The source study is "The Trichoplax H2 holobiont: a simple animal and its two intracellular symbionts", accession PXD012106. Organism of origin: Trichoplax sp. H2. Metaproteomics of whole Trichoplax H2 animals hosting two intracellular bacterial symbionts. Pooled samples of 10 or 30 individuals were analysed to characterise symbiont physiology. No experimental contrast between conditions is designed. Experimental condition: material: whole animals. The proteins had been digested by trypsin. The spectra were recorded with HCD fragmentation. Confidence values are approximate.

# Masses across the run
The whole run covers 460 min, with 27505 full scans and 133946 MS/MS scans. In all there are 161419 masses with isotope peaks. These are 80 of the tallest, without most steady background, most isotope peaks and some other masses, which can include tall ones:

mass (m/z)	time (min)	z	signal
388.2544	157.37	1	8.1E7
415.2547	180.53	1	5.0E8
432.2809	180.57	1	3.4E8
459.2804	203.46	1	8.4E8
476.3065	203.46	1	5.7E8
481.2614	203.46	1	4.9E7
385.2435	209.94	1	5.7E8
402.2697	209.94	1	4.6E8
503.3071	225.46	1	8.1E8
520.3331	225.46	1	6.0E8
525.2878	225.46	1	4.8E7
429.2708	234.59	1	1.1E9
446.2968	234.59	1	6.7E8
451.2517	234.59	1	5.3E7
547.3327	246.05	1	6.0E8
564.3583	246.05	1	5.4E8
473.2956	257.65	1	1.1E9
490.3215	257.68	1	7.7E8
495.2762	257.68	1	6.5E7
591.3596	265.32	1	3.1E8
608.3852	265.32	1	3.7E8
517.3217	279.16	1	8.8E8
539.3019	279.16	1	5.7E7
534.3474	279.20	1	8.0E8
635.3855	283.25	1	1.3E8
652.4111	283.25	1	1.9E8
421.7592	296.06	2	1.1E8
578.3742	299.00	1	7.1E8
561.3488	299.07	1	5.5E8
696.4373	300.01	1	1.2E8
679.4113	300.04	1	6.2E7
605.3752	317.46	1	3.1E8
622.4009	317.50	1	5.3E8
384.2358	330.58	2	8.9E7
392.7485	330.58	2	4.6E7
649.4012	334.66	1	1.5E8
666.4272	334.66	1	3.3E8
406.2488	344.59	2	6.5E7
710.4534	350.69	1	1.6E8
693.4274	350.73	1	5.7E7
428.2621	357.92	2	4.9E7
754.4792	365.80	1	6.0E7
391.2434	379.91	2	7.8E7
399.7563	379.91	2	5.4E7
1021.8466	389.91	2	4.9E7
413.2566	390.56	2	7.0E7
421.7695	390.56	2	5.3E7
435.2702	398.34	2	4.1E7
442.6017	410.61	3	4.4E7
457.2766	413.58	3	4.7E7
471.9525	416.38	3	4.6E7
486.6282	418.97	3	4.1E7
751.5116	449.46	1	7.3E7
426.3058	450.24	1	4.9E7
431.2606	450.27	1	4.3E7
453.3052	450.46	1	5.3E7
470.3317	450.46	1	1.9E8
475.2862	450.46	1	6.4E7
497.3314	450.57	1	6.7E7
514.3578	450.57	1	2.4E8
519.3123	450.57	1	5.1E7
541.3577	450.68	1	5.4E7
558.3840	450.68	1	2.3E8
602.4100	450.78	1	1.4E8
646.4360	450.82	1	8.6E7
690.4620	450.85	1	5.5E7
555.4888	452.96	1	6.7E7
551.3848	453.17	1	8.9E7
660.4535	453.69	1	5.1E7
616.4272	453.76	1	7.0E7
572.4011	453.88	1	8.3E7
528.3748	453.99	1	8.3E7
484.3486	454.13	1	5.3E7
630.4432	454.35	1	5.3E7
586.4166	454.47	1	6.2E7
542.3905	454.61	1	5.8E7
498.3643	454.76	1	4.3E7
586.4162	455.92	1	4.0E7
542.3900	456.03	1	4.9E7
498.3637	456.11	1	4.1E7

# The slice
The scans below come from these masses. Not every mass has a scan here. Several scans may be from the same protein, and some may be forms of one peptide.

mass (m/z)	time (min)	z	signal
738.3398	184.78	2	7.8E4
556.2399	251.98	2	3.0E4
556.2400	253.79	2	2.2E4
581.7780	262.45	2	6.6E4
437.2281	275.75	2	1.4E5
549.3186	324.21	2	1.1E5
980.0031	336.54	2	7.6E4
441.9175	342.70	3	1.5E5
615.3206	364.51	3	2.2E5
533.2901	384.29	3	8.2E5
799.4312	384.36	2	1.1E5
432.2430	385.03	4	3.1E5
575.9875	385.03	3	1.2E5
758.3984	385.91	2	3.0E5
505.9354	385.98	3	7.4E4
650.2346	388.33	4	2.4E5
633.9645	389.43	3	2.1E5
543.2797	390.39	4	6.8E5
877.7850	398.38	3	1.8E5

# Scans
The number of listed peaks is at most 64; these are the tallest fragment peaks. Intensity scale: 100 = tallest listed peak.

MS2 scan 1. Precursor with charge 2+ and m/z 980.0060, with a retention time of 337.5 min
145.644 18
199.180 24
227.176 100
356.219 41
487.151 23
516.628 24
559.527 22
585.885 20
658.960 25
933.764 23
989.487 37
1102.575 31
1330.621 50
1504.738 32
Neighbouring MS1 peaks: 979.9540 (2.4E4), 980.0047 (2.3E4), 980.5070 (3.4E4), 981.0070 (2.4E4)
Call: ILEVN(deam)GETLSVEVNTGQR (0.85)
From: Myosin motor domain-containing protein (TRIADDRAFT_20764, B3RQ46, Trichoplax adhaerens)
Fragment matches: y9 = 989.487, y10 = 1102.575, y14 = 1504.738, b2 = 227.176, b3 = 356.219, a2 = 199.180

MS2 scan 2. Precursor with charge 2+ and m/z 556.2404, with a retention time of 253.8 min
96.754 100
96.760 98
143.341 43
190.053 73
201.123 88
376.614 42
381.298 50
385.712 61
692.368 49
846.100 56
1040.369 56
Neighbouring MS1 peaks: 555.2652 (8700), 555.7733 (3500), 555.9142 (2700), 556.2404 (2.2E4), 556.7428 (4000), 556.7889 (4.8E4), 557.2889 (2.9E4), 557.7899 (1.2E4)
Call: (ac)-M(ox)DDAEGFLR (0.90)
From: Myosin motor domain-containing protein (TRIADDRAFT_20764, B3RQ46, Trichoplax adhaerens)
Fragment matches: y6 = 692.368, b1 = 190.053

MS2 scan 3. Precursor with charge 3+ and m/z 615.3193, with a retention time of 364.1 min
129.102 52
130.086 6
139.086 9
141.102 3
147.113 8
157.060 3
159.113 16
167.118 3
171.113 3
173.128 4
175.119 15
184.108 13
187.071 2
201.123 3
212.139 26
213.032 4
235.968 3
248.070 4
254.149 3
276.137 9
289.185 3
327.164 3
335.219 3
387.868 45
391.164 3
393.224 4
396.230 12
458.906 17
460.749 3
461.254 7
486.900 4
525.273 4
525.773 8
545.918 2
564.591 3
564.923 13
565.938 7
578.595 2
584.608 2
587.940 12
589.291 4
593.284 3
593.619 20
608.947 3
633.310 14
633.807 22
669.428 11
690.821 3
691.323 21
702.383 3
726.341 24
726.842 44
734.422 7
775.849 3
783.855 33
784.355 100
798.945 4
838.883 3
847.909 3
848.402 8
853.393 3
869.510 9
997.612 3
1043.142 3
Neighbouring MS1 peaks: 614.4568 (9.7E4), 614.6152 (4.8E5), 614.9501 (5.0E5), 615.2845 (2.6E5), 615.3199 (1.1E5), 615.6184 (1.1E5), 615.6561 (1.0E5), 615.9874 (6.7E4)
Call: SC(cam)EEDLLKAEPALVAAK (0.90)
From: AAA+ ATPase domain-containing protein (TRIADDRAFT_20411, B3RPT9, Trichoplax adhaerens)
Fragment matches: y1 = 147.113, y3 = 289.185, y7 = 669.428, y7++ = 335.219, y9 = 869.510, y10 = 997.612, y14++ = 734.422, y15++ = 798.945, b2 = 248.070, y1-H2O = 129.102, y1-NH3 = 130.086, y2-NH3 = 201.123

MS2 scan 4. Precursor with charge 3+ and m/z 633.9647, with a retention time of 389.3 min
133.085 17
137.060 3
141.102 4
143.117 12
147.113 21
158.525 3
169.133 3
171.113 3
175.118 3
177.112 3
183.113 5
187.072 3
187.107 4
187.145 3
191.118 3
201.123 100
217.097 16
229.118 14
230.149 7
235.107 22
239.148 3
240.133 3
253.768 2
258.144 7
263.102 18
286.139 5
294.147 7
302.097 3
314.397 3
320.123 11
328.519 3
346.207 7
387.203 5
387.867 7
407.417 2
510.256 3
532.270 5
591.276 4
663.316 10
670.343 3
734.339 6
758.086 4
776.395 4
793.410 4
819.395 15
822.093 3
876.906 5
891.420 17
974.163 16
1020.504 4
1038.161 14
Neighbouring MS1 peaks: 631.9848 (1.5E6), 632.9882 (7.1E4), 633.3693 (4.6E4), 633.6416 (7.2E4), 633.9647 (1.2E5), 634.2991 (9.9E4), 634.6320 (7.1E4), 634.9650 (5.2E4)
Call: FDGIDADFKDLMADAQK (0.99)
From: AAA+ ATPase domain-containing protein (TRIADDRAFT_20411, B3RPT9, Trichoplax adhaerens)
Fragment matches: y1 = 147.113, y3 = 346.207, y5 = 532.270, y6 = 663.316, y7 = 776.395, y8 = 891.420, y9++ = 510.256, y13++ = 734.339, y15++ = 819.395, y16++ = 876.906, b2 = 263.102, b3 = 320.123, y2-NH3 = 258.144, a2 = 235.107, int(DGI) = 286.139, int(DAD) = 302.097

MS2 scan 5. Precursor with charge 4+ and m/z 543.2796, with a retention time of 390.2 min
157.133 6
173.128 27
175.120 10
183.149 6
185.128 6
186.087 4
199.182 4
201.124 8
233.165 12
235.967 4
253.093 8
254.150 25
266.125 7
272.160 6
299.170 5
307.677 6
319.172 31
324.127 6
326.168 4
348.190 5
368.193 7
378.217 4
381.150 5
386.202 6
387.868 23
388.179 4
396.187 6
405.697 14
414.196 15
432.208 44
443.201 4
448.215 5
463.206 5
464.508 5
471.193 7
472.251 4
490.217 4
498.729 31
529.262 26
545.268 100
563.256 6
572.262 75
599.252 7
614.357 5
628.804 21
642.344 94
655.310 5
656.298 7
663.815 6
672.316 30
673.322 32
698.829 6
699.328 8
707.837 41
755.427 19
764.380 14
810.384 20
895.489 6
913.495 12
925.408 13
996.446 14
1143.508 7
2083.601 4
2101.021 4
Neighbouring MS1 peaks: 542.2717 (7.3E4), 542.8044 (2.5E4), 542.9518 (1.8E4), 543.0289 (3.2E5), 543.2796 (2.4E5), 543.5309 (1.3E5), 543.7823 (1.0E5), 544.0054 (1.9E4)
Call: KSTDPIIASLFADHQPEGSR picked at isotope +1 (0.99)
From: Myosin motor domain-containing protein (TRIADDRAFT_20764, B3RQ46, Trichoplax adhaerens)
Fragment matches: y1 = 175.120, y3 = 319.172, y4 = 448.215, y5 = 545.268, y6 = 673.322, y7 = 810.384, y7++ = 405.697, y8 = 925.408, y8++ = 463.206, y9 = 996.446, y9++ = 498.729, y10 = 1143.508, y10++ = 572.262, y11++ = 628.804, y12++ = 672.316, y13++ = 707.837, y14++ = 764.380, b4 = 432.208, b5 = 529.262, b6 = 642.344, b7 = 755.427, b7++ = 378.217, b9 = 913.495, y6-H2O = 655.310, y6-NH3 = 656.298, y9-NH3++ = 490.217, y10-H2O++ = 563.256, y12-NH3++ = 663.815, y13-H2O++ = 698.829, y13-NH3++ = 699.328, b3-H2O = 299.170, b4-H2O = 414.196, b9-H2O = 895.489, int(IA-CO) = 157.133, int(SL-CO) = 173.128, int(IA) = 185.128, int(SL) = 201.124, int(DH) = 253.093, int(IAS-H2O) = 254.150, int(HQ) = 266.125, int(IAS) = 272.160, int(ADH) = 324.127, int(DPI) = 326.168, int(SLF) = 348.190, int(DHQ) = 381.150

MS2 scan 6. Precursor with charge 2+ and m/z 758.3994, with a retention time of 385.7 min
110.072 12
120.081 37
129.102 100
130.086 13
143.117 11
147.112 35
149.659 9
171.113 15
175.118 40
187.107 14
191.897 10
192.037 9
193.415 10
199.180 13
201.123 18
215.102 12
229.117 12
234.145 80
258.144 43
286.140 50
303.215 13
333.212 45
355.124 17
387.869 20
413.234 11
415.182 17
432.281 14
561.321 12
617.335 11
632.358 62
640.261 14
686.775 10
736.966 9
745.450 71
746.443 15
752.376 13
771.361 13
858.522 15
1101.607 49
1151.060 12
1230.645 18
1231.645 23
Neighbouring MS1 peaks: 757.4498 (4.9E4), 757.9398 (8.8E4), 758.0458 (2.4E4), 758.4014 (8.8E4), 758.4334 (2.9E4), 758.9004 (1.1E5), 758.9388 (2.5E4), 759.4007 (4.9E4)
Call: DGLEDQLLAEVVSK (0.99)
From: AAA+ ATPase domain-containing protein (TRIADDRAFT_20411, B3RPT9, Trichoplax adhaerens)
Fragment matches: y1 = 147.112, y2 = 234.145, y3 = 333.212, y4 = 432.281, y5 = 561.321, y6 = 632.358, y7 = 745.450, y8 = 858.522, y10 = 1101.607, y11 = 1230.645, b3 = 286.140, b4 = 415.182, b7 = 771.361, y1-H2O = 129.102, y1-NH3 = 130.086, b6-H2O = 640.261, a3 = 258.144, int(GL-CO) = 143.117, int(GL) = 171.113, int(VS) = 187.107, int(EV-CO) = 201.123, int(EV) = 229.117, y11 isotope = 1231.645

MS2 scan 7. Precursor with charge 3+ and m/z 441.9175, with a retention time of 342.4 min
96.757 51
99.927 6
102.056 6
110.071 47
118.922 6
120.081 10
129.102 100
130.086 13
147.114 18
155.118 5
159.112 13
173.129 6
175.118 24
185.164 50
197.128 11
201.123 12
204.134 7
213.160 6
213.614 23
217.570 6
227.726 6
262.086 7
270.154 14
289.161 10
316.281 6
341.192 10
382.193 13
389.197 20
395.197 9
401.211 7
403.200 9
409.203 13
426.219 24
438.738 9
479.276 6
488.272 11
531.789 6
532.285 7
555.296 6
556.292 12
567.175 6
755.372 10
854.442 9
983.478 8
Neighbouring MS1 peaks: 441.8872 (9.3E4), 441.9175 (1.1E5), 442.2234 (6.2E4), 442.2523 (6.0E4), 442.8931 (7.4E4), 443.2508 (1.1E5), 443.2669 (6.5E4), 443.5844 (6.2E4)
Call: IVKEVTDIHNR (0.99)
From: PPM-type phosphatase domain-containing protein (TRIADDRAFT_52773, B3RKA5, Trichoplax adhaerens)
Fragment matches: y1 = 175.118, y2 = 289.161, y3 = 426.219, y3++ = 213.614, y4++ = 270.154, y6 = 755.372, y7 = 854.442, y8 = 983.478, y9++ = 556.292, b2 = 213.160, a2 = 185.164, immonium E = 102.056, immonium H = 110.071

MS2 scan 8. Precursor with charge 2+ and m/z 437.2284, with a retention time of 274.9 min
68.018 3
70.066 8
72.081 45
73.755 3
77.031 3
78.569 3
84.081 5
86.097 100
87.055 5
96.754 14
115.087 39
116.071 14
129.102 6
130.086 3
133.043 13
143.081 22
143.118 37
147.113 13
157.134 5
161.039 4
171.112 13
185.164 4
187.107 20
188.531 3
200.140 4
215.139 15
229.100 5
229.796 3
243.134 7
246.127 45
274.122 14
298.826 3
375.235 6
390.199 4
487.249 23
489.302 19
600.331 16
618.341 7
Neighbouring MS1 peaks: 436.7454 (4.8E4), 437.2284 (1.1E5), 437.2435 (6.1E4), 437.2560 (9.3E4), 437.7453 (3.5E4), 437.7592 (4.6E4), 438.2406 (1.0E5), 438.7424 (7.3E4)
Call: C(cam)IIPNEK (0.98)
From: Myosin motor domain-containing protein (TRIADDRAFT_20764, B3RQ46, Trichoplax adhaerens)
Fragment matches: y1 = 147.113, y3 = 390.199, y4 = 487.249, y5 = 600.331, b2 = 274.122, y1-H2O = 129.102, y1-NH3 = 130.086, a1 = 133.043, a2 = 246.127, immonium P = 70.066, immonium K-NH3 = 84.081, immonium L/I = 86.097, immonium N = 87.055

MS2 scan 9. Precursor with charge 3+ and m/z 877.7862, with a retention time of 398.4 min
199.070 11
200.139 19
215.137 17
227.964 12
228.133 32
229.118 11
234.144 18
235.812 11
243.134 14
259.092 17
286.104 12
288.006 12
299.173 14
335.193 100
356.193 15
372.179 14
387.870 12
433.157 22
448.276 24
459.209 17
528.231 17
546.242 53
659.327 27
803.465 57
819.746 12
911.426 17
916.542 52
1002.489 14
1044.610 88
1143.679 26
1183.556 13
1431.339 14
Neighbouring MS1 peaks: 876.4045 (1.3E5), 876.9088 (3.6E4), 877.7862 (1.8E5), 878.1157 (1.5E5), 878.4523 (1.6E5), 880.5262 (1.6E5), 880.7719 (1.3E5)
Call: SSEELIETLEDNQVQLQNLITSK (0.99)
From: AAA+ ATPase domain-containing protein (TRIADDRAFT_20411, B3RPT9, Trichoplax adhaerens)
Fragment matches: y2 = 234.144, y3 = 335.193, y4 = 448.276, y7 = 803.465, y8 = 916.542, y9 = 1044.610, y10 = 1143.679, b4 = 433.157, b5 = 546.242, b6 = 659.327, b9 = 1002.489, b3-H2O = 286.104, b5-H2O = 528.231, int(QV-CO) = 200.139, int(TL) = 215.137, int(QV) = 228.133, int(EL) = 243.134, int(EE) = 259.092, int(QVQ) = 356.193, int(EEL) = 372.179, int(SEEL) = 459.209

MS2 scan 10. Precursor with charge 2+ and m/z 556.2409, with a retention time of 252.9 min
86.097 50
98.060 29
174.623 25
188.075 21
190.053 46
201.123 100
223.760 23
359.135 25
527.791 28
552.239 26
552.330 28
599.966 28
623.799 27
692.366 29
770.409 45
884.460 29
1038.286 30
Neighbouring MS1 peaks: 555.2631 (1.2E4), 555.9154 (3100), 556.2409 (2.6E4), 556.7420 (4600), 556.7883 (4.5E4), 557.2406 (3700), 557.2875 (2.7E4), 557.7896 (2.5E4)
Call: (ac)-M(ox)DDAEGFLR (0.90)
From: Myosin motor domain-containing protein (TRIADDRAFT_20764, B3RQ46, Trichoplax adhaerens)
Fragment matches: y6 = 692.366, b1 = 190.053, immonium L/I = 86.097

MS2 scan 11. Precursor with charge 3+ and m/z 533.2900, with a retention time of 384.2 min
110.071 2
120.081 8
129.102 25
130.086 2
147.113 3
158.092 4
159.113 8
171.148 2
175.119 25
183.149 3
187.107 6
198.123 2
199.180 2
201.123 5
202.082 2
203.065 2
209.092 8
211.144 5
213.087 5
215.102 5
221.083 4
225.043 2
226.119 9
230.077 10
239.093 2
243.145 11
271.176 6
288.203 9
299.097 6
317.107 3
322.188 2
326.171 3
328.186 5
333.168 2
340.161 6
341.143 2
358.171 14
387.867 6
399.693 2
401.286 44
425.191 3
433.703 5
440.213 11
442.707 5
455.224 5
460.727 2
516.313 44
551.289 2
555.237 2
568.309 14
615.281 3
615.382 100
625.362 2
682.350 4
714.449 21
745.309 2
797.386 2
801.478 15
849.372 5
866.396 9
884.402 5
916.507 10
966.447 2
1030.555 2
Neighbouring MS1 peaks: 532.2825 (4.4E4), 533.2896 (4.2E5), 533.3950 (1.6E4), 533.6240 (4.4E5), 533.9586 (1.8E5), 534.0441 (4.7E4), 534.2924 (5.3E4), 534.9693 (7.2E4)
Call: NKDPLNDSVVDLLR (0.99)
From: Myosin motor domain-containing protein (TRIADDRAFT_20764, B3RQ46, Trichoplax adhaerens)
Fragment matches: y1 = 175.119, y2 = 288.203, y3 = 401.286, y4 = 516.313, y5 = 615.382, y6 = 714.449, y7 = 801.478, y8 = 916.507, y9 = 1030.555, b2 = 243.145, b3 = 358.171, b4 = 455.224, b5 = 568.309, b6 = 682.350, b8 = 884.402, b8++ = 442.707, y1-NH3 = 158.092, y2-NH3 = 271.176, b2-NH3 = 226.119, b3-H2O = 340.161, b3-NH3 = 341.143, b6-NH3++ = 333.168, b8-H2O = 866.396, b8-H2O++ = 433.703, b9-NH3 = 966.447, int(SV-CO) = 159.113, int(PL-CO) = 183.149, int(SV) = 187.107, int(ND-CO) = 202.082, int(DS) = 203.065, int(PL) = 211.144, int(DP) = 213.087, int(VD) = 215.102, int(ND) = 230.077, int(NDS-H2O) = 299.097, int(NDS) = 317.107, int(DPL) = 326.171, int(VDL) = 328.186, int(DPLN) = 440.213

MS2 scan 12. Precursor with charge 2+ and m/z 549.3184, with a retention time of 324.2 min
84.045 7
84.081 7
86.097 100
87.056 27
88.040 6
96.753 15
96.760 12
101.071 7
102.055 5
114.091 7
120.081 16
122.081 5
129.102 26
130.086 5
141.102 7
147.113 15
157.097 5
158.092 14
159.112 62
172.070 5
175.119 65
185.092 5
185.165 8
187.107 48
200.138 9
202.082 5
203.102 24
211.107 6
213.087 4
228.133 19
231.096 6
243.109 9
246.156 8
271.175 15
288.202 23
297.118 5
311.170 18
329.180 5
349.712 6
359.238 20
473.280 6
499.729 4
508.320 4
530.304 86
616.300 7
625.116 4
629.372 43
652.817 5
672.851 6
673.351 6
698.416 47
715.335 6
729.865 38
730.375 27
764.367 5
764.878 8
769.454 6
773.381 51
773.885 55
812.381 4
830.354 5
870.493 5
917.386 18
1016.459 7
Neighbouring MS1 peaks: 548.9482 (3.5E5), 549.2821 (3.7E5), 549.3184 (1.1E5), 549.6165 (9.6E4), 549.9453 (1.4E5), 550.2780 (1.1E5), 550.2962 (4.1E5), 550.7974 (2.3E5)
Call: INTAPLLEAR (0.98)
From: AAA+ ATPase domain-containing protein (TRIADDRAFT_20411, B3RPT9, Trichoplax adhaerens)
Fragment matches: y1 = 175.119, y2 = 246.156, y6 = 698.416, y6++ = 349.712, y7 = 769.454, y8 = 870.493, b2 = 228.133, b3 = 329.180, y1-NH3 = 158.092, b2-NH3 = 211.107, b3-H2O = 311.170, a2 = 200.138, immonium E-H2O = 84.045, immonium L/I = 86.097, immonium N = 87.056, immonium E = 102.055
Probably co-isolated: VSNLRDESDVGNAIR [z=3] - b2 = 187.107, y2 = 288.202, y3 = 359.238, y4 = 473.280, y5 = 530.304, y6 = 629.372, b9 = 1016.459

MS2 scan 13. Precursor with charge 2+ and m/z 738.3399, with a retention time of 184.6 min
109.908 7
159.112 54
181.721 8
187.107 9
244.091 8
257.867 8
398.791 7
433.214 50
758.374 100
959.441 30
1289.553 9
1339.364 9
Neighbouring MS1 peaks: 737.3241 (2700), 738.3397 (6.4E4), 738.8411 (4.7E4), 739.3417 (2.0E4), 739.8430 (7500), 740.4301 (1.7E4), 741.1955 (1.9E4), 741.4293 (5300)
Call: SVENSSNPEVGNSR (0.90)
From: Coatomer subunit alpha (TRIADDRAFT_24616, B3RTT6, Trichoplax adhaerens)
Fragment matches: y4 = 433.214, y7 = 758.374, y9 = 959.441, y12 = 1289.553, b2 = 187.107, a2 = 159.112, int(EN) = 244.091

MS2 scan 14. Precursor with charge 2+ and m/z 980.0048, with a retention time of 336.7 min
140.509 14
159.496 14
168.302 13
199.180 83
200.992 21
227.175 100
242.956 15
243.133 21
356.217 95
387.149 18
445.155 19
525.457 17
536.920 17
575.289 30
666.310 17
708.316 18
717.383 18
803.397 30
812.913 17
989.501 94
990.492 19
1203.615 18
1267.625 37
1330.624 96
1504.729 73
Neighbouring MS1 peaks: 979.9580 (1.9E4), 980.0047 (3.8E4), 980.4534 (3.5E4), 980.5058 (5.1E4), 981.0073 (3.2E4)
Same precursor as scan 1. The peaks in common include that scan's b2, b3, y9 and y14.
Call: ILEVN(deam)GETLSVEVNTGQR (0.90)
From: Myosin motor domain-containing protein (TRIADDRAFT_20764, B3RQ46, Trichoplax adhaerens)
Fragment matches: y5 = 575.289, y7 = 803.397, y9 = 989.501, y11 = 1203.615, y14 = 1504.729, b2 = 227.175, b3 = 356.217, b12-H2O = 1267.625, a2 = 199.180, int(LE) = 243.133

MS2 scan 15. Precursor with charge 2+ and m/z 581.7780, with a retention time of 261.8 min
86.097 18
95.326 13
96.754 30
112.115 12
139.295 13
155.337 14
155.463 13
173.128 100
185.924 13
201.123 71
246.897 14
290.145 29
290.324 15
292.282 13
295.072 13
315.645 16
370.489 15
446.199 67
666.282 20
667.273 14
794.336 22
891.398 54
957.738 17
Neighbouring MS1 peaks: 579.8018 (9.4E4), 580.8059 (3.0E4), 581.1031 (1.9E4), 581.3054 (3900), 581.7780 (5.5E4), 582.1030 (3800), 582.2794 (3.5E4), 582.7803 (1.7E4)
Call: TVAPGAGGFDDR (0.90)
From: Coatomer subunit alpha (TRIADDRAFT_24616, B3RTT6, Trichoplax adhaerens)
Fragment matches: y2 = 290.145, y6 = 666.282, y8 = 794.336, y9 = 891.398, y9++ = 446.199, b2 = 201.123, a2 = 173.128

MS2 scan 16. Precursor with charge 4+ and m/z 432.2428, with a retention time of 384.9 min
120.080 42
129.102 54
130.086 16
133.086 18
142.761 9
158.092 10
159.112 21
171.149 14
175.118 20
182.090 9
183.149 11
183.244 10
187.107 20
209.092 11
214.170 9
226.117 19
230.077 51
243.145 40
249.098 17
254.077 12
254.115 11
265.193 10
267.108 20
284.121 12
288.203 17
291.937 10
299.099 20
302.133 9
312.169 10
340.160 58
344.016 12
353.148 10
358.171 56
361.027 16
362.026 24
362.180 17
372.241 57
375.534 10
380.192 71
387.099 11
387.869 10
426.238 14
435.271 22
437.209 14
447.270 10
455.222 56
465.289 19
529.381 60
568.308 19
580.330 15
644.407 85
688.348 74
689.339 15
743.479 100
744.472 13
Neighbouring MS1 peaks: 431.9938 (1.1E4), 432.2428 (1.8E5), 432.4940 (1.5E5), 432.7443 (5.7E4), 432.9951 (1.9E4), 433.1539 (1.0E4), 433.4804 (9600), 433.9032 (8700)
Relative to scan 11, this peptide measures about 128.09 Da heavier. The peaks in common include that scan's b2, b3, b4 and b5. Shifted by that mass: scan 11's y3 to 529.381 (y4 here), y4 to 644.407 (y5 here), y5 to 743.479 (y6 here).
Call: NKDPLNDSVVDLLRK (0.99)
From: Myosin motor domain-containing protein (TRIADDRAFT_20764, B3RQ46, Trichoplax adhaerens)
Fragment matches: y4 = 529.381, y4++ = 265.193, y5 = 644.407, y6 = 743.479, y6++ = 372.241, y8++ = 465.289, b2 = 243.145, b3 = 358.171, b4 = 455.222, b5 = 568.308, y1-H2O = 129.102, y1-NH3 = 130.086, b2-NH3 = 226.117, b3-H2O = 340.160, b4-H2O = 437.209, int(SV-CO) = 159.112, int(SV) = 187.107, int(ND) = 230.077, int(DSV-H2O) = 284.121, int(DSV) = 302.133

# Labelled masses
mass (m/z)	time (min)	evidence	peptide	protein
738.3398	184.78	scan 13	SVENSSNPEVGNSR	Coatomer subunit alpha (B3RTT6)
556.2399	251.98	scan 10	(ac)-M(ox)DDAEGFLR	Myosin motor domain-containing protein (B3RQ46)
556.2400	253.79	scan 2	(ac)-M(ox)DDAEGFLR	Myosin motor domain-containing protein (B3RQ46)
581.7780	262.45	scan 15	TVAPGAGGFDDR	Coatomer subunit alpha (B3RTT6)
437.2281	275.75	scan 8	C(cam)IIPNEK	Myosin motor domain-containing protein (B3RQ46)
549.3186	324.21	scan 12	INTAPLLEAR	AAA+ ATPase domain-containing protein (B3RPT9)
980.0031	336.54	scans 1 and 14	ILEVN(deam)GETLSVEVNTGQR	Myosin motor domain-containing protein (B3RQ46)
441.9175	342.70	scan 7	IVKEVTDIHNR	PPM-type phosphatase domain-containing protein (B3RKA5)
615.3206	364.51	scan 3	SC(cam)EEDLLKAEPALVAAK	AAA+ ATPase domain-containing protein (B3RPT9)
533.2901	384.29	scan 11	NKDPLNDSVVDLLR	Myosin motor domain-containing protein (B3RQ46)
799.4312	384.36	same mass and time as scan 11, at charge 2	NKDPLNDSVVDLLR	Myosin motor domain-containing protein (B3RQ46)
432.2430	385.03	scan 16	NKDPLNDSVVDLLRK	Myosin motor domain-containing protein (B3RQ46)
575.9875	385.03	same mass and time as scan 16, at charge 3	NKDPLNDSVVDLLRK	Myosin motor domain-containing protein (B3RQ46)
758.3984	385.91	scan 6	DGLEDQLLAEVVSK	AAA+ ATPase domain-containing protein (B3RPT9)
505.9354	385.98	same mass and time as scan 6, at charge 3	DGLEDQLLAEVVSK	AAA+ ATPase domain-containing protein (B3RPT9)
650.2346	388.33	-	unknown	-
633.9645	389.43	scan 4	FDGIDADFKDLMADAQK	AAA+ ATPase domain-containing protein (B3RPT9)
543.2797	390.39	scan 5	KSTDPIIASLFADHQPEGSR picked at isotope +1	Myosin motor domain-containing protein (B3RQ46)
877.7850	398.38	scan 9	SSEELIETLEDNQVQLQNLITSK	AAA+ ATPase domain-containing protein (B3RPT9)

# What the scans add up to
- Scans 1, 2, 5, 8, 10, 11, 14 and 16: 6 peptides of Myosin motor domain-containing protein (TRIADDRAFT_20764, B3RQ46, Trichoplax adhaerens). These scans cover residues 1-9, 39-56, 580-613 and 647-653 of its 850 residues.
- Scans 3, 4, 6, 9 and 12: 5 peptides of AAA+ ATPase domain-containing protein (TRIADDRAFT_20411, B3RPT9, Trichoplax adhaerens). These scans cover residues 894-903, 1444-1466, 1523-1539, 3123-3139 and 3558-3571 of its 4464 residues.
- Scans 13 and 15: 2 peptides of Coatomer subunit alpha (TRIADDRAFT_24616, B3RTT6, Trichoplax adhaerens). These scans cover residues 171-182 and 401-414 of its 1222 residues.